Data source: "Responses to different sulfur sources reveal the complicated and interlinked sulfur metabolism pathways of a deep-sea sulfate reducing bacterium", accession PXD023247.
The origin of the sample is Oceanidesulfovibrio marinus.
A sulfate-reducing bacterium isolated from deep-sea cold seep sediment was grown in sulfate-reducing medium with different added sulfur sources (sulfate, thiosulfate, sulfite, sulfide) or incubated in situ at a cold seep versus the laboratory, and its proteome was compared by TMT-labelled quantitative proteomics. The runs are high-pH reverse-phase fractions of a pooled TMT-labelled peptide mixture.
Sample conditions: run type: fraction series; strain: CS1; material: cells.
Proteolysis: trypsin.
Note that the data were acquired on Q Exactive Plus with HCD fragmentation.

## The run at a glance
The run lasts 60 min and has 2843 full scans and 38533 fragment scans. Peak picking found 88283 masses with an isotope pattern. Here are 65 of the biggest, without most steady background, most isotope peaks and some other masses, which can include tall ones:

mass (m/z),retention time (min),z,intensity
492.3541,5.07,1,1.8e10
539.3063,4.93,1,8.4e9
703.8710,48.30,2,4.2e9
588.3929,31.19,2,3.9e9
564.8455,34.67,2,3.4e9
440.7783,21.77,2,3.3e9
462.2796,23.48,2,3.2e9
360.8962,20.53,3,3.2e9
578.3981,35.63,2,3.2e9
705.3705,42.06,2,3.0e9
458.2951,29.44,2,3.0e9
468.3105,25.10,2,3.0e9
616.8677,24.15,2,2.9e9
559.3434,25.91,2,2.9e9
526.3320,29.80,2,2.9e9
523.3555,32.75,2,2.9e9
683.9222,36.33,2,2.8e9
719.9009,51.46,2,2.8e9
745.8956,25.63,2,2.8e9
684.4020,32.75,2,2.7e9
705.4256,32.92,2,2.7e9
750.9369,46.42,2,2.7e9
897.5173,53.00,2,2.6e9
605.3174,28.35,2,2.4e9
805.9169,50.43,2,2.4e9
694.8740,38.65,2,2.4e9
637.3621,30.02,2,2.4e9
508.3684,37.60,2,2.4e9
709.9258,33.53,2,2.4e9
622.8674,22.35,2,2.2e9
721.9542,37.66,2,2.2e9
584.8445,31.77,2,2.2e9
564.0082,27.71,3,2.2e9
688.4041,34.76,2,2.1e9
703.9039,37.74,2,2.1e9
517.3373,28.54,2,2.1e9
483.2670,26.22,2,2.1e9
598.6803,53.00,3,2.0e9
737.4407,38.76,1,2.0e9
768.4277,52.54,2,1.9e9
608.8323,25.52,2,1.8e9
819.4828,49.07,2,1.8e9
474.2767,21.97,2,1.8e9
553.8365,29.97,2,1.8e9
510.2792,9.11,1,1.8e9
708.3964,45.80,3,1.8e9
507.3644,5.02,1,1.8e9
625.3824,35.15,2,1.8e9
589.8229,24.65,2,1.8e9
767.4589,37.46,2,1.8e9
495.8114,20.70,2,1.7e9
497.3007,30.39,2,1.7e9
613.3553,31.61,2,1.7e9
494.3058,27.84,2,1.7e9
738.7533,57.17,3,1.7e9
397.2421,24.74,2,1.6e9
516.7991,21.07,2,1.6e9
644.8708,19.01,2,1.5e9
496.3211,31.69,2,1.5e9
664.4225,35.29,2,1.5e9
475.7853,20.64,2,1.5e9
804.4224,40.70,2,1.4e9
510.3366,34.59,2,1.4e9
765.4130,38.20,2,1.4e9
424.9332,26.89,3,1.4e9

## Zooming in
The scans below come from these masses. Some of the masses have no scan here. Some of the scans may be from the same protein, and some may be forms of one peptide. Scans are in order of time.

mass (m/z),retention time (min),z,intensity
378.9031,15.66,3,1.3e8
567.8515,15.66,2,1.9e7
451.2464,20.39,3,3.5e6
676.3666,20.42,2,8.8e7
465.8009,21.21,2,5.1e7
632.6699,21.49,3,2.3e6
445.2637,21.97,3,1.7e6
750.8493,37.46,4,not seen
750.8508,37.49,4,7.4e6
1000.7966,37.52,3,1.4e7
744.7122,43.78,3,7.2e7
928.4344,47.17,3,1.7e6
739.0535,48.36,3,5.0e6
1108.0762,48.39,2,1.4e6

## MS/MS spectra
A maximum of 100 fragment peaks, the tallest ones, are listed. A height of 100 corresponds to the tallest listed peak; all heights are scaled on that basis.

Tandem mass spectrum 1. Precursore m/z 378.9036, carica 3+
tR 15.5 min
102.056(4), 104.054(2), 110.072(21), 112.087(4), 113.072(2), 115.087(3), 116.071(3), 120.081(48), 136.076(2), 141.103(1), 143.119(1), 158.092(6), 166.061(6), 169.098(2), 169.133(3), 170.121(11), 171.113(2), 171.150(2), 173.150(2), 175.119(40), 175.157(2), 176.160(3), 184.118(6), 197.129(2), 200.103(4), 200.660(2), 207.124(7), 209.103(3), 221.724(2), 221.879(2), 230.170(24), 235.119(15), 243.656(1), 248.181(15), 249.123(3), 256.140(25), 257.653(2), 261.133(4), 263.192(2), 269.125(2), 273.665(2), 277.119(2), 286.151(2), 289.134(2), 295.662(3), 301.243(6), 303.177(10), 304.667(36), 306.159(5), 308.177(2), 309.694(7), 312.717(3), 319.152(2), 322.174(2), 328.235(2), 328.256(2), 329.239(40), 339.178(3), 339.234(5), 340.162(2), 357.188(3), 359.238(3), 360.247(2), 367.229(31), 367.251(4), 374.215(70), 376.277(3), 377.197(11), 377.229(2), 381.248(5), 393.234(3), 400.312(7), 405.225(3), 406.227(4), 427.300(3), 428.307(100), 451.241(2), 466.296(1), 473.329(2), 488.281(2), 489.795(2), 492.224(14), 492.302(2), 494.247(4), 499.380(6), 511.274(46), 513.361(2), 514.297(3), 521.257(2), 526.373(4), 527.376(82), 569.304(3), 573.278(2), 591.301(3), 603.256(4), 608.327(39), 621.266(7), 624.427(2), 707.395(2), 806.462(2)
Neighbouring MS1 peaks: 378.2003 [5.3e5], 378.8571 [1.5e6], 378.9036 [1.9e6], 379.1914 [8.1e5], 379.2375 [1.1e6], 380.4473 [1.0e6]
Interpretation: (tmt)-VVVPHAQR - 99%
Ions assigned: {"175.12": "y1", "303.18": "y2", "374.22": "y3", "511.27": "y4", "256.14": "y4++", "608.33": "y5", "304.67": "y5++", "707.40": "y6", "806.46": "y7", "329.24": "b1", "428.31": "b2", "527.38": "b3", "624.43": "b4", "381.25": "b5++", "158.09": "y1-NH3", "286.15": "y2-NH3", "357.19": "y3-NH3", "494.25": "y4-NH3", "591.30": "y5-NH3", "301.24": "a1", "400.31": "a2", "499.38": "a3", "169.13": "VP-CO internal", "197.13": "VP internal", "200.10": "AQ internal", "207.12": "PH-CO internal", "209.10": "HA internal", "235.12": "PH internal", "306.16": "PHA internal", "405.23": "VPHA internal", "110.07": "imm H", "112.09": "imm R-NH3", "230.17": "tag ion"}

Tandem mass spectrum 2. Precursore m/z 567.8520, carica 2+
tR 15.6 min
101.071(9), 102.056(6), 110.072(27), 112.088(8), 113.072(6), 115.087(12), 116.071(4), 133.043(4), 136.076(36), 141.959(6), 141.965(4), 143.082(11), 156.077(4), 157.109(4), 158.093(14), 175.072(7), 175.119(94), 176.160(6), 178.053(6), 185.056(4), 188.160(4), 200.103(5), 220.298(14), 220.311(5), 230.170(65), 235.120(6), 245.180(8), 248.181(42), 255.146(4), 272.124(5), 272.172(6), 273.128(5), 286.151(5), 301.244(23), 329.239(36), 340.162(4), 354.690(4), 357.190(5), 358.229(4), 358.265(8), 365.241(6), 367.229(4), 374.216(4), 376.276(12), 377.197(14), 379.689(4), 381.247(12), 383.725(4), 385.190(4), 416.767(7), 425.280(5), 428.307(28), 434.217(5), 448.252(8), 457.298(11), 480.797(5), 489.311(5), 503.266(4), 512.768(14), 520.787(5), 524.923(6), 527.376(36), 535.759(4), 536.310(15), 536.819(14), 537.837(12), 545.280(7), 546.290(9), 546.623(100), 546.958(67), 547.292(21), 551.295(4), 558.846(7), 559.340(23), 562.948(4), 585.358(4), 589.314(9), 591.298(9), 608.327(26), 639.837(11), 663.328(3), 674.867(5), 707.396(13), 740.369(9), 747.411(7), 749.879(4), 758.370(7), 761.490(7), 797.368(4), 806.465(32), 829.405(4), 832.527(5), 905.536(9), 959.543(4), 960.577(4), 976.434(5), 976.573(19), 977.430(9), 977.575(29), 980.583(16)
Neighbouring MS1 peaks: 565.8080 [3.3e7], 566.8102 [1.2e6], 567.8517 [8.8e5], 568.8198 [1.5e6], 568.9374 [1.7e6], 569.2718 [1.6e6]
The same neutral mass as scan 1, in a different charge state and at about the same time. Shared peaks include scan 1's b2, b3, b5++, y1, y3, y5, y6 and y7.
Interpretation: (tmt)-VVVPHAQR - 99%
Ions assigned: {"175.12": "y1", "374.22": "y3", "608.33": "y5", "707.40": "y6", "806.47": "y7", "329.24": "b1", "428.31": "b2", "527.38": "b3", "761.49": "b5", "381.25": "b5++", "832.53": "b6", "416.77": "b6++", "960.58": "b7", "480.80": "b7++", "157.11": "y1-H2O", "158.09": "y1-NH3", "286.15": "y2-NH3", "357.19": "y3-NH3", "591.30": "y5-NH3", "301.24": "a1", "558.85": "precursor-H2O++", "559.34": "precursor-NH3++", "434.22": "PHAQ internal", "101.07": "imm Q", "110.07": "imm H", "112.09": "imm R-NH3", "230.17": "tag ion"}

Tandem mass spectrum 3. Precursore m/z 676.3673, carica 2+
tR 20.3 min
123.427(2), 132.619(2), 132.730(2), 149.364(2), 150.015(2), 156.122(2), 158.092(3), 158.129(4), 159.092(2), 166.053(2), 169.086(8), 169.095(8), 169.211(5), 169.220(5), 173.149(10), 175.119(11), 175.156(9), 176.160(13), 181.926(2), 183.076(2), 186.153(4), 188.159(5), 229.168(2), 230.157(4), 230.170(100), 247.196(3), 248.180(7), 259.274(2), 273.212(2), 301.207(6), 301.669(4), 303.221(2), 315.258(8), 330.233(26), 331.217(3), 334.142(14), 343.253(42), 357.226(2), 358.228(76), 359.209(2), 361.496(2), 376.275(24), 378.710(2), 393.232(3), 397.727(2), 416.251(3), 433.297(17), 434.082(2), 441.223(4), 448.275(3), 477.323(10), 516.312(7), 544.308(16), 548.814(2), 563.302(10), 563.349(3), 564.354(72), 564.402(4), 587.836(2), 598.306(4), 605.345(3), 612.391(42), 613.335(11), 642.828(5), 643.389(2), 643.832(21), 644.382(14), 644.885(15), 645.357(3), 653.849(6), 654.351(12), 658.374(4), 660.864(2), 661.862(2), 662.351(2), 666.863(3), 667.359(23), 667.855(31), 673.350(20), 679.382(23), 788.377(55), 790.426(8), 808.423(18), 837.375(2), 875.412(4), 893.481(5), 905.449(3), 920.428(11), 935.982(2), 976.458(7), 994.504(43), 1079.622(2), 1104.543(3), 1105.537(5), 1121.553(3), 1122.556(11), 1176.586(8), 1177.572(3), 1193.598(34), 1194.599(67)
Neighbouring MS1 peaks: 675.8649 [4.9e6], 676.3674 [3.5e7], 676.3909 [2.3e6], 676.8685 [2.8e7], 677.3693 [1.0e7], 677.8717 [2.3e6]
Interpretation: (tmt)-QWEDSTK(tmt) - 99%
Ions assigned: {"376.28": "y1", "477.32": "y2", "564.35": "y3", "679.38": "y4", "808.42": "y5", "994.50": "y6", "358.23": "b1", "544.31": "b2", "673.35": "b3", "788.38": "b4", "875.41": "b5", "976.46": "b6", "662.35": "y4-NH3", "330.23": "a1", "516.31": "a2", "645.36": "a3", "667.36": "precursor-H2O++", "667.86": "precursor-NH3++", "159.09": "imm W", "230.17": "tag ion"}
Looks chimeric with: (tmt)-AFDANGDGK(tmt) [z=2] - y2 433.30, b2 448.28, b3 563.30, y4 605.35, y6 790.43, y7 905.45, b7 920.43

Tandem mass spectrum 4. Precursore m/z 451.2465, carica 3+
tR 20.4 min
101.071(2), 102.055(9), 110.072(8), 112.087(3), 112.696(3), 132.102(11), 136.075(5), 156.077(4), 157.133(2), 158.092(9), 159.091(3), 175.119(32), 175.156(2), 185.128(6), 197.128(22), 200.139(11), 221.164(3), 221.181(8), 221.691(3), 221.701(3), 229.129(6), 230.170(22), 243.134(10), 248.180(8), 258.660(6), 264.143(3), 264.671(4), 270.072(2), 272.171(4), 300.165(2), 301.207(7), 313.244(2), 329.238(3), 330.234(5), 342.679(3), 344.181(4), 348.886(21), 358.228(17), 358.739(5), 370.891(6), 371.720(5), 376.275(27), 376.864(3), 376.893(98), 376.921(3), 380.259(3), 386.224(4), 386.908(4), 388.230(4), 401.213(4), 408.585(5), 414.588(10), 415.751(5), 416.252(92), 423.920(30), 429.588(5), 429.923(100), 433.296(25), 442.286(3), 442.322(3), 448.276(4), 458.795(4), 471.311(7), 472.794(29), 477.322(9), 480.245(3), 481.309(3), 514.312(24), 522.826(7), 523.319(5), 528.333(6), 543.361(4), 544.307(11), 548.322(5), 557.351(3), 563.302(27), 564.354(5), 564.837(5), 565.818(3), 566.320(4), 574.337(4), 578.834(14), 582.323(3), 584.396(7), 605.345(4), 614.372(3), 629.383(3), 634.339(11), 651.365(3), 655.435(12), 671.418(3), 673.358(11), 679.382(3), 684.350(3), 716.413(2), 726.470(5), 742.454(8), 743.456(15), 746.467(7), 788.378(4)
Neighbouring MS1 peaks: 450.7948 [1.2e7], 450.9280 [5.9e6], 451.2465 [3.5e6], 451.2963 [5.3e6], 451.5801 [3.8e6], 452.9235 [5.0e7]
Same neutral mass as scan 3, at another charge and at about the same time. Shared peaks include scan 3's b1, b2, b4, y1, y2, y3 and y4.
Interpretation: (tmt)-QWEDSTK(tmt) - 90%
Ions assigned: {"376.28": "y1", "477.32": "y2", "564.35": "y3", "679.38": "y4", "358.23": "b1", "544.31": "b2", "788.38": "b4", "330.23": "a1", "101.07": "imm Q", "102.06": "imm E", "159.09": "imm W", "230.17": "tag ion"}
Looks chimeric with: (tmt)-AFDANGDGK(tmt) [z=3] - y2 433.30, b2 448.28, y3 548.32, b3 563.30, y4 605.35, b4 634.34

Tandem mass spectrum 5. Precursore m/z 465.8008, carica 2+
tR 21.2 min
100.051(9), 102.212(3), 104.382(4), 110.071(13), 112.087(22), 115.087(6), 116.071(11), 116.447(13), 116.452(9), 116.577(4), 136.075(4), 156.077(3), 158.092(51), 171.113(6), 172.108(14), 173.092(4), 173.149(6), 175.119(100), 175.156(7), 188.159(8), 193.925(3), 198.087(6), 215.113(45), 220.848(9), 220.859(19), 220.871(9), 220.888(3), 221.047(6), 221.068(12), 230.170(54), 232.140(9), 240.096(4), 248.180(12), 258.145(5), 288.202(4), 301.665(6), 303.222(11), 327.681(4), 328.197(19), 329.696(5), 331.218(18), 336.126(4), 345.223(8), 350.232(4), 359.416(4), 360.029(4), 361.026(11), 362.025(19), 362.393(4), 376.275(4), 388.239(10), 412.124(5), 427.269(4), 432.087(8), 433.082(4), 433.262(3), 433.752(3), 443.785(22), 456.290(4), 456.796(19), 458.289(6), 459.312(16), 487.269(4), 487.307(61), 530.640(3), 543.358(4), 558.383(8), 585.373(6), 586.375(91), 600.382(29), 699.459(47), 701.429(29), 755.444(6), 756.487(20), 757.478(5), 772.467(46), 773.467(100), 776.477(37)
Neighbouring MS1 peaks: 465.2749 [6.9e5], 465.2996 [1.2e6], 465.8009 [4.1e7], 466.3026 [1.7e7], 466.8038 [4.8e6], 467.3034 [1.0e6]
Interpretation: (tmt)-TGVVLGR - 98%
Ions assigned: {"175.12": "y1", "232.14": "y2", "345.22": "y3", "543.36": "y5", "600.38": "y6", "331.22": "b1", "388.24": "b2", "487.31": "b3", "586.38": "b4", "699.46": "b5", "756.49": "b6", "158.09": "y1-NH3", "215.11": "y2-NH3", "328.20": "y3-NH3", "427.27": "y4-NH3", "303.22": "a1", "459.31": "a3", "558.38": "a4", "456.80": "precursor-H2O++", "171.11": "LG internal", "112.09": "imm R-NH3", "230.17": "tag ion"}

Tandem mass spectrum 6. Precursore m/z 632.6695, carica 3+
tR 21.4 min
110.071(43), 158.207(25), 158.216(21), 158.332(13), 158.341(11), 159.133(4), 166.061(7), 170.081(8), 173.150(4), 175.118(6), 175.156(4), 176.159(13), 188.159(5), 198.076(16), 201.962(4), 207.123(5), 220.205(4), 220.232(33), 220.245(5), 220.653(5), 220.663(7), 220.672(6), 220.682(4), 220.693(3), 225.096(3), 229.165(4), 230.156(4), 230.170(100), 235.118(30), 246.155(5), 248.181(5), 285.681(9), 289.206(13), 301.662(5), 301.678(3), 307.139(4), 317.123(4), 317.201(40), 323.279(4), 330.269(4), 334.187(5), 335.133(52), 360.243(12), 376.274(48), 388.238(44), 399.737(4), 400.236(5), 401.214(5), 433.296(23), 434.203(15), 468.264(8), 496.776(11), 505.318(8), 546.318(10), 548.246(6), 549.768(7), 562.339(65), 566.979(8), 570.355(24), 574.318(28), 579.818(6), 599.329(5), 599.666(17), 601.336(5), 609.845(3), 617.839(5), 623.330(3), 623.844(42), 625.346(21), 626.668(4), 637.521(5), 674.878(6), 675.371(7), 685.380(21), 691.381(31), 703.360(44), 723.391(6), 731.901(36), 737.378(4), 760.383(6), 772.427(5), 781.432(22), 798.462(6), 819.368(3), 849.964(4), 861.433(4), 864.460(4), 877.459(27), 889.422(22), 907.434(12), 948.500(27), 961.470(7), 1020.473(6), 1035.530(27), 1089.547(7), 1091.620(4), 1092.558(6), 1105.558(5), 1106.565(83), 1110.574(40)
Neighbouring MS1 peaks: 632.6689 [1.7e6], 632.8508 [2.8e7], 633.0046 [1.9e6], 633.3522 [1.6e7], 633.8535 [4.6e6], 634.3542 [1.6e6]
Interpretation: unidentified
Some peaks fit a peptide that may have been co-isolated: (tmt)-SAWEGEK(tmt) [z=2] - y1 376.27, b2 388.24, y2 505.32, y3 562.34, b3 574.32, y4 691.38, b4 703.36, b5 760.38, y5 877.46, b6 889.42, y6 948.50

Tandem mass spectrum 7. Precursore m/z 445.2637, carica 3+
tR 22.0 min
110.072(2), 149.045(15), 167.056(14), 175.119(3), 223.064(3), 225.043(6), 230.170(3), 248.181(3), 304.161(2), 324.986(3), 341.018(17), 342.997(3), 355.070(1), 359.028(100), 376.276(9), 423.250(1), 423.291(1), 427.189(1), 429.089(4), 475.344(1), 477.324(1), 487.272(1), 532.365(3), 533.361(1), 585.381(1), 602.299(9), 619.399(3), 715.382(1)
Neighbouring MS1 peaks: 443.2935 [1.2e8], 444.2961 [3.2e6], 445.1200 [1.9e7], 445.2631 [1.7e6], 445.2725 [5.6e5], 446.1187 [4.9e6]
Interpretation: (tmt)-EQDLSGVK(tmt) - 90%
Ions assigned: {"376.28": "y1", "475.34": "y2", "532.37": "y3", "619.40": "y4", "487.27": "b2", "602.30": "b3", "715.38": "b4", "230.17": "tag ion"}

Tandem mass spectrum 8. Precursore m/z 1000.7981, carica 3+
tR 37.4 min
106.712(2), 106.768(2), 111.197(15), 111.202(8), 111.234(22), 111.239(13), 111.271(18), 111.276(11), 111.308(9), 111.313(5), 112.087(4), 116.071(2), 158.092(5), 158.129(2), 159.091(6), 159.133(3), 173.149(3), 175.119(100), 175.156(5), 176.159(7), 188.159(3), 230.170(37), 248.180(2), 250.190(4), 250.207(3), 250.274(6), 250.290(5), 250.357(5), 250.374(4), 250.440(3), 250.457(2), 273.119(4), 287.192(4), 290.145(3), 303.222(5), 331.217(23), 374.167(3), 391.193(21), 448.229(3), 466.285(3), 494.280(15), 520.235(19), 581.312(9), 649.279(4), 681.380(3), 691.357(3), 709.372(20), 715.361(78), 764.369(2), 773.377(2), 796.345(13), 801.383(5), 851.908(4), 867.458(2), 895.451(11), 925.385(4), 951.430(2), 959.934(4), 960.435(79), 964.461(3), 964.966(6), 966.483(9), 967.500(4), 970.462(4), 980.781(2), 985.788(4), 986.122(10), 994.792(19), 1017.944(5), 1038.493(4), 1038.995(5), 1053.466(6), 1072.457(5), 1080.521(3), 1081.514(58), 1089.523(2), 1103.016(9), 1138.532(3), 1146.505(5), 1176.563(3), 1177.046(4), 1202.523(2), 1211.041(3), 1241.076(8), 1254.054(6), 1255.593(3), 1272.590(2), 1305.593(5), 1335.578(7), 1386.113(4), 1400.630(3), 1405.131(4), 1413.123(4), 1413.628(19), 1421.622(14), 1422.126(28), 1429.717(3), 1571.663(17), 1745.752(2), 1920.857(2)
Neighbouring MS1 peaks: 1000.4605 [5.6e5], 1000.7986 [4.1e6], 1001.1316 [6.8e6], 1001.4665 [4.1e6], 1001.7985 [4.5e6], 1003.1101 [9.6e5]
Interpretation: (tmt)-TYSQWADGC(cam)TGDK(tmt)FEFEETDR - 99%
Ions assigned: {"175.12": "y1", "290.15": "y2", "391.19": "y3", "520.24": "y4", "649.28": "y5", "796.35": "y6", "925.39": "y7", "1072.46": "y8", "1429.72": "y9", "715.36": "y9++", "801.38": "y11++", "851.91": "y12++", "960.44": "y14++", "1017.94": "y15++", "1053.47": "y16++", "1146.51": "y17++", "1254.05": "y19++", "1335.58": "y20++", "331.22": "b1", "494.28": "b2", "581.31": "b3", "709.37": "b4", "895.45": "b5", "966.48": "b6", "1081.51": "b7", "1138.53": "b8", "1571.66": "b12", "964.97": "b13++", "1038.49": "b14++", "1103.02": "b15++", "1176.56": "b16++", "1241.08": "b17++", "1305.59": "b18++", "1413.63": "b20++", "158.09": "y1-NH3", "273.12": "y2-NH3", "374.17": "y3-NH3", "951.43": "y14-H2O++", "691.36": "b4-H2O", "1405.13": "b20-NH3++", "303.22": "a1", "466.29": "a2", "681.38": "a4", "867.46": "a5", "994.79": "precursor-H2O+++", "112.09": "imm R-NH3", "159.09": "imm W", "230.17": "tag ion", "1039.00": "b14++ 13C"}

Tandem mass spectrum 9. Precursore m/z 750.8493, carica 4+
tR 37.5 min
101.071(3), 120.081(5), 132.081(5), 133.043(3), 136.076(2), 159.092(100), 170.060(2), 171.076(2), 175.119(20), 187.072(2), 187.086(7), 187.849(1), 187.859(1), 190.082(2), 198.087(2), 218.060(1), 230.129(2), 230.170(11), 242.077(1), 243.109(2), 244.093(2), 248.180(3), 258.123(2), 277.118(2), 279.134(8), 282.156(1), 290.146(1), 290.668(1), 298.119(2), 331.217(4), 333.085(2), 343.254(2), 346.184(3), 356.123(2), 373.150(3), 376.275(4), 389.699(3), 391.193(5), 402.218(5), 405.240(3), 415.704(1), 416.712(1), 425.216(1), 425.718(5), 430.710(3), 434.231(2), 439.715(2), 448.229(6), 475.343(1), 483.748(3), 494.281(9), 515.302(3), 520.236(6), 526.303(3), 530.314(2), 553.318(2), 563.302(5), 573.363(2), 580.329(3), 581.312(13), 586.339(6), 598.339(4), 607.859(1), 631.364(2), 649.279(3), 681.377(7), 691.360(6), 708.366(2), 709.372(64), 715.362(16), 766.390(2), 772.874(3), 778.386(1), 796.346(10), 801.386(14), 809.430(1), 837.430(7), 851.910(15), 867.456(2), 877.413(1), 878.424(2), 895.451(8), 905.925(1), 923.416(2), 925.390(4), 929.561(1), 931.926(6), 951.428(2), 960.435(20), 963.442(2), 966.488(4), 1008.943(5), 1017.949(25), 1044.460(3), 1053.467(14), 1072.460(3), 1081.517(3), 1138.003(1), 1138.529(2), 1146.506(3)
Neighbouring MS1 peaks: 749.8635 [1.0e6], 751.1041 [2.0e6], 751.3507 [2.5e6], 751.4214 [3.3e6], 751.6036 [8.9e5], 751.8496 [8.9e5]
Same neutral mass as scan 8, at another charge and at about the same time. Shared peaks include that scan's y8, y9++, y11++, y12++, y14++, y15++, y16++ and y17++.
Interpretation: (tmt)-TYSQWADGC(cam)TGDK(tmt)FEFEETDR - 99%
Ions assigned: {"175.12": "y1", "290.15": "y2", "391.19": "y3", "520.24": "y4", "649.28": "y5", "796.35": "y6", "925.39": "y7", "1072.46": "y8", "715.36": "y9++", "772.87": "y10++", "801.39": "y11++", "851.91": "y12++", "931.93": "y13++", "960.44": "y14++", "1017.95": "y15++", "1053.47": "y16++", "1146.51": "y17++", "331.22": "b1", "494.28": "b2", "581.31": "b3", "709.37": "b4", "895.45": "b5", "966.49": "b6", "1081.52": "b7", "1138.53": "b8", "923.42": "y13-NH3++", "951.43": "y14-H2O++", "1008.94": "y15-H2O++", "1044.46": "y16-H2O++", "1138.00": "y17-NH3++", "563.30": "b3-H2O", "691.36": "b4-H2O", "878.42": "b5-NH3", "553.32": "a3", "681.38": "a4", "867.46": "a5", "187.07": "AD internal", "218.06": "GC(cam) internal", "230.13": "WA-CO internal", "244.09": "ADG internal", "258.12": "WA internal", "277.12": "FE internal", "333.09": "DGC(cam) internal", "373.15": "WAD internal", "530.31": "GDK(tmt) internal", "631.36": "TGDK(tmt) internal", "101.07": "imm Q", "120.08": "imm F", "133.04": "imm C(cam)", "136.08": "imm Y", "159.09": "imm W", "230.17": "tag ion"}

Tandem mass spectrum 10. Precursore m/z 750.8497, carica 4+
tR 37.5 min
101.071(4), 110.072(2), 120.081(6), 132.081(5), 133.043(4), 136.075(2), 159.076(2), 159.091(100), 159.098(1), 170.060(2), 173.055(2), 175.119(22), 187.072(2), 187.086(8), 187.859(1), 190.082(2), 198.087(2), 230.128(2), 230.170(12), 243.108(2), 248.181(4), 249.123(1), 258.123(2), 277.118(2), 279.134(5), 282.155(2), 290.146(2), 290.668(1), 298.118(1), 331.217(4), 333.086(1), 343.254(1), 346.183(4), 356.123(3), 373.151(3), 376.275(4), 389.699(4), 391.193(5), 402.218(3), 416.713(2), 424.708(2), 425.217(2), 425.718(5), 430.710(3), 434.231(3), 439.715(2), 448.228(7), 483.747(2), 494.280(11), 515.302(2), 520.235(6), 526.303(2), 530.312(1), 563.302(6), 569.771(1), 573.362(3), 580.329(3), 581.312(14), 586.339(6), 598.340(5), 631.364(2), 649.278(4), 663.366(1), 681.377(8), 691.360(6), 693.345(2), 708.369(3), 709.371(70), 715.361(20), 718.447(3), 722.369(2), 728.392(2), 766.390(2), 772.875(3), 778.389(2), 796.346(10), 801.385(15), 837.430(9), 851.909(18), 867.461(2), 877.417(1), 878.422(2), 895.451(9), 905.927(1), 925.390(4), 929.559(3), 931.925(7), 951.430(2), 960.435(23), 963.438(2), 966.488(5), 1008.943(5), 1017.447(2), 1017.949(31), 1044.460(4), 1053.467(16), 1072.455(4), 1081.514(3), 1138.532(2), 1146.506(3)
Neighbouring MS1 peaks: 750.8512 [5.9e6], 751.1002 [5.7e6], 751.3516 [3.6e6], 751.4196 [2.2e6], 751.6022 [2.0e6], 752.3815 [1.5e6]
The same precursor as scan 9 and at about the same time. Shared peaks include that scan's y10++, y11++, y12++, y13++, y14++, y15++, y16++ and y17++.
Interpretation: (tmt)-TYSQWADGC(cam)TGDK(tmt)FEFEETDR - 99%
Ions assigned: {"175.12": "y1", "290.15": "y2", "391.19": "y3", "520.24": "y4", "649.28": "y5", "796.35": "y6", "925.39": "y7", "1072.46": "y8", "715.36": "y9++", "772.88": "y10++", "801.39": "y11++", "851.91": "y12++", "931.93": "y13++", "960.44": "y14++", "1017.95": "y15++", "1053.47": "y16++", "1146.51": "y17++", "331.22": "b1", "494.28": "b2", "581.31": "b3", "709.37": "b4", "895.45": "b5", "966.49": "b6", "1081.51": "b7", "1138.53": "b8", "951.43": "y14-H2O++", "1008.94": "y15-H2O++", "1044.46": "y16-H2O++", "563.30": "b3-H2O", "691.36": "b4-H2O", "878.42": "b5-NH3", "681.38": "a4", "867.46": "a5", "159.08": "TG internal", "173.06": "DG internal", "187.07": "AD internal", "230.13": "WA-CO internal", "249.12": "FE-CO internal", "258.12": "WA internal", "277.12": "FE internal", "333.09": "DGC(cam) internal", "373.15": "WAD internal", "530.31": "GDK(tmt) internal", "631.36": "TGDK(tmt) internal", "101.07": "imm Q", "120.08": "imm F", "133.04": "imm C(cam)", "136.08": "imm Y", "159.09": "imm W", "230.17": "tag ion"}

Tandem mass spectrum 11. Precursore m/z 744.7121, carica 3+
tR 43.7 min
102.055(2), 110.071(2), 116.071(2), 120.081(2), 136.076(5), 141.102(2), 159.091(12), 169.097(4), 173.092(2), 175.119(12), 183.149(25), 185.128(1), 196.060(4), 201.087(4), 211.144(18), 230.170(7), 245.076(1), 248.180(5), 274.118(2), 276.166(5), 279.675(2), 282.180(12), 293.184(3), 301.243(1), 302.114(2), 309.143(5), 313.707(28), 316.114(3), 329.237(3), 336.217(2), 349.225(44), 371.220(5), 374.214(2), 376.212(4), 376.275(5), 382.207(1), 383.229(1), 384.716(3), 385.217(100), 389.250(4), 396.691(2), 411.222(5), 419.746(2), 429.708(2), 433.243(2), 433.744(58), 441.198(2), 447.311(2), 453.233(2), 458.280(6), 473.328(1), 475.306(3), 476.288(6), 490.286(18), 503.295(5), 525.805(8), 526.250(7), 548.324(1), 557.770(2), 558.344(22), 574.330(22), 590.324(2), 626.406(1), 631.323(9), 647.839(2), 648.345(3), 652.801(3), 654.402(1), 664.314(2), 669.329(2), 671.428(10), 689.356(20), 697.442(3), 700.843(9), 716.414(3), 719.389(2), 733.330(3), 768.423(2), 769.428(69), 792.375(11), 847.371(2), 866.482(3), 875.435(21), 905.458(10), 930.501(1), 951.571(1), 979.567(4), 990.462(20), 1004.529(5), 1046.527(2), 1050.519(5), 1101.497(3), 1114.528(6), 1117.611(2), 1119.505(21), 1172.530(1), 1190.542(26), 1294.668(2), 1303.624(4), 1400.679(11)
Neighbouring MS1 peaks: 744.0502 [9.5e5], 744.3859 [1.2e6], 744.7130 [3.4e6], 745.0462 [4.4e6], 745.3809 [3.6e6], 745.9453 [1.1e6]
Interpretation: (tmt)-SMTDAGIVLPAVNPM(ox)DAQR as its M+1 isotope - 60%
Ions assigned: {"175.12": "y1", "374.21": "y3", "733.33": "y6", "847.37": "y7", "1114.53": "y10", "557.77": "y10++", "664.31": "b4", "792.38": "b6", "905.46": "b7", "1004.53": "b8", "1117.61": "b9", "669.33": "y6-CH4SO", "230.17": "tag ion"}

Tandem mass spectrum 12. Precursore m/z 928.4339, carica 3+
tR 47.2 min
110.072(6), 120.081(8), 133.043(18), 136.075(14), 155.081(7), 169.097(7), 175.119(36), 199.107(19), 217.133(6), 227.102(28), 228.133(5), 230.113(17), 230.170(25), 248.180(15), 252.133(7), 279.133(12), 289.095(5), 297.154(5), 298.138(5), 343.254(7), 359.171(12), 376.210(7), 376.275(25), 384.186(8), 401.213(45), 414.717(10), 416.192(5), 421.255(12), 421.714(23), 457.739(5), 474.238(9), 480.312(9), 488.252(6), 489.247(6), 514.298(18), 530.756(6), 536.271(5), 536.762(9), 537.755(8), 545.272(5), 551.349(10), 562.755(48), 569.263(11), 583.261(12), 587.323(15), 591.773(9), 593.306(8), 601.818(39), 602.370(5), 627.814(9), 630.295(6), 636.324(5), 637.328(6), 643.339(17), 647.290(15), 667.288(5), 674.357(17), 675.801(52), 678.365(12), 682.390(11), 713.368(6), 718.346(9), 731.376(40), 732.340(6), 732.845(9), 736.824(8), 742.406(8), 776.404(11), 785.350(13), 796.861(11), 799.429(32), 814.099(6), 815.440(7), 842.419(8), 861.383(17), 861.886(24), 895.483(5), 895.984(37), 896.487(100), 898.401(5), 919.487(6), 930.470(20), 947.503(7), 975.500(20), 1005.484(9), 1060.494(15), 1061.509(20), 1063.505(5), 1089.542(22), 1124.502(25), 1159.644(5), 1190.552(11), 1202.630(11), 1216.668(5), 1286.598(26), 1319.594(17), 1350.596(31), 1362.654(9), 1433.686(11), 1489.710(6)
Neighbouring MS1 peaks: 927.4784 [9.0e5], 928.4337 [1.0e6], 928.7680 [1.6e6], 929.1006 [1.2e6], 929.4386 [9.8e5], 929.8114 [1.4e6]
Interpretation: (tmt)-EDLSGPFNLC(cam)APEPENM(ox)TDFVR - 99%
Ions assigned: {"175.12": "y1", "421.26": "y3", "637.33": "y5", "898.40": "y7", "1124.50": "y9", "562.76": "y9++", "1350.60": "y11", "675.80": "y11++", "474.24": "b2", "587.32": "b3", "674.36": "b4", "731.38": "b5", "975.50": "b7", "1089.54": "b8", "1202.63": "b9", "1362.65": "b10", "1433.69": "b11", "530.76": "y9-CH4SO++", "1286.60": "y11-CH4SO", "667.29": "y11-NH3++", "713.37": "b5-H2O", "947.50": "a7", "298.14": "APE internal", "359.17": "PFN internal", "416.19": "GPFN internal", "120.08": "imm F", "133.04": "imm C(cam)", "230.17": "tag ion"}
Looks chimeric with: (tmt)-IHAMC(cam)YC(cam)QGIEEMMGVEIPER [z=3] - y3 401.21, b2 480.31, y4 514.30, b3 551.35, y5 643.34, b4 682.39, y6 742.41, y7 799.43, b5 842.42, y8 930.47, b6 1005.48, y9 1061.51, y10 1190.55, y11 1319.59

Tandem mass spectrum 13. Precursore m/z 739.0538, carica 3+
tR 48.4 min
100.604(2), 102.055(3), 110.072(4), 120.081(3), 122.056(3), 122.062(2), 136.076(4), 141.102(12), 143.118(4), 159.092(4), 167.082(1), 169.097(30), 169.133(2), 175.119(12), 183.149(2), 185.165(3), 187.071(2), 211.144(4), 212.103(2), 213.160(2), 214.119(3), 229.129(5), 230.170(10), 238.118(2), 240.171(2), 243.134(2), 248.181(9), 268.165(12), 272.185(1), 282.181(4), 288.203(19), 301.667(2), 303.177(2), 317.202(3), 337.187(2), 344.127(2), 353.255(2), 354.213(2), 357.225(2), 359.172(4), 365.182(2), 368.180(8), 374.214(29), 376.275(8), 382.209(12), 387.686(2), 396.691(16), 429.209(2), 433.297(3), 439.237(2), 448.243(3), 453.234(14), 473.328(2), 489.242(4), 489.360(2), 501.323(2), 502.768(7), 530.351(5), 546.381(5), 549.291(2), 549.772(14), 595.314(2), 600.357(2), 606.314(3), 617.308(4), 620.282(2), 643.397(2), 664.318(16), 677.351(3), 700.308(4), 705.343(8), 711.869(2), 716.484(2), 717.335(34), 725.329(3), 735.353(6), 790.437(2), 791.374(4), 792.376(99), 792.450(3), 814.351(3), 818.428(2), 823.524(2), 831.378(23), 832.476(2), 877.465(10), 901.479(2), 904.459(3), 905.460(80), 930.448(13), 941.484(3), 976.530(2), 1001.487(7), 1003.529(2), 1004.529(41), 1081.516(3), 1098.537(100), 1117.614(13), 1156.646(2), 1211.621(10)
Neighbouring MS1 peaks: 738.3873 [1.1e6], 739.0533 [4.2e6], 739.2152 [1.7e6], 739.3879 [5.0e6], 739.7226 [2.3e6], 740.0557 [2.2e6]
Interpretation: (tmt)-SMTDAGIVLPAVNPMDAQR - 99%
Ions assigned: {"175.12": "y1", "303.18": "y2", "374.21": "y3", "489.24": "y4", "620.28": "y5", "717.34": "y6", "359.17": "y6++", "831.38": "y7", "930.45": "y8", "1001.49": "y9", "1098.54": "y10", "549.77": "y10++", "1211.62": "y11", "606.31": "y11++", "317.20": "b1", "448.24": "b2", "549.29": "b3", "664.32": "b4", "735.35": "b5", "792.38": "b6", "905.46": "b7", "1004.53": "b8", "1117.61": "b9", "700.31": "y6-NH3", "814.35": "y7-NH3", "1081.52": "y10-NH3", "877.47": "a7", "976.53": "a8", "141.10": "PA-CO internal", "169.10": "PA internal", "183.15": "LP-CO internal", "185.17": "IV-CO internal", "187.07": "DA internal", "211.14": "LP internal", "212.10": "NP internal", "213.16": "IV internal", "214.12": "VN internal", "268.17": "PAV internal", "282.18": "LPA internal", "344.13": "PMD internal", "382.21": "PAVN internal", "230.17": "tag ion"}

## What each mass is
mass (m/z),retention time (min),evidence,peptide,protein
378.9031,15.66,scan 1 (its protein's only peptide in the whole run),(tmt)-VVVPHAQR,Na(+)/H(+) antiporter subunit D (A0A6P1ZK96) (rests on one peptide)
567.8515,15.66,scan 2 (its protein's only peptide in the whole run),(tmt)-VVVPHAQR,Na(+)/H(+) antiporter subunit D (A0A6P1ZK96) (rests on one peptide)
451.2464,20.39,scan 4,(tmt)-QWEDSTK(tmt),TIGR01777 family protein (A0ABX6NIP3)
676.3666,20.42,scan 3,(tmt)-QWEDSTK(tmt),TIGR01777 family protein (A0ABX6NIP3)
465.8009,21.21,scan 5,(tmt)-TGVVLGR,TIGR01777 family protein (A0ABX6NIP3)
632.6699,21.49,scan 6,unassigned,-
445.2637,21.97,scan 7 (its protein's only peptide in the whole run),(tmt)-EQDLSGVK(tmt),Uncharacterized protein (A0A6P1ZNF6) (rests on one peptide)
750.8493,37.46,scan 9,(tmt)-TYSQWADGC(cam)TGDK(tmt)FEFEETDR,Rap1a immunity protein domain-containing protein (A0ABX6NEF2)
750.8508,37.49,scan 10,(tmt)-TYSQWADGC(cam)TGDK(tmt)FEFEETDR,Rap1a immunity protein domain-containing protein (A0ABX6NEF2)
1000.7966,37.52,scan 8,(tmt)-TYSQWADGC(cam)TGDK(tmt)FEFEETDR,Rap1a immunity protein domain-containing protein (A0ABX6NEF2)
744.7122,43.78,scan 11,(tmt)-SMTDAGIVLPAVNPM(ox)DAQR as its M+1 isotope (uncertain),"Rap1a immunity protein domain-containing protein (A0ABX6NEF2), if the peptide is right"
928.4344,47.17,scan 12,(tmt)-EDLSGPFNLC(cam)APEPENM(ox)TDFVR,TIGR01777 family protein (A0ABX6NIP3)
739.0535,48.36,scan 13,(tmt)-SMTDAGIVLPAVNPMDAQR,Rap1a immunity protein domain-containing protein (A0ABX6NEF2)
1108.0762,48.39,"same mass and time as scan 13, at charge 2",(tmt)-SMTDAGIVLPAVNPMDAQR,Rap1a immunity protein domain-containing protein (A0ABX6NEF2)

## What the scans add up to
- Scans 3, 4, 5 and 12: 3 peptides of TIGR01777 family protein (E8L03_17015, A0ABX6NIP3). These scans cover residues 157-163, 177-183 and 229-250 of its 313 residues.
- Scans 8, 9, 10 and 13: 2 peptides of Rap1a immunity protein domain-containing protein (E8L03_08585, A0ABX6NEF2). These scans cover residues 65-85 and 128-146 of its 181 residues. Scan 11 may belong here too.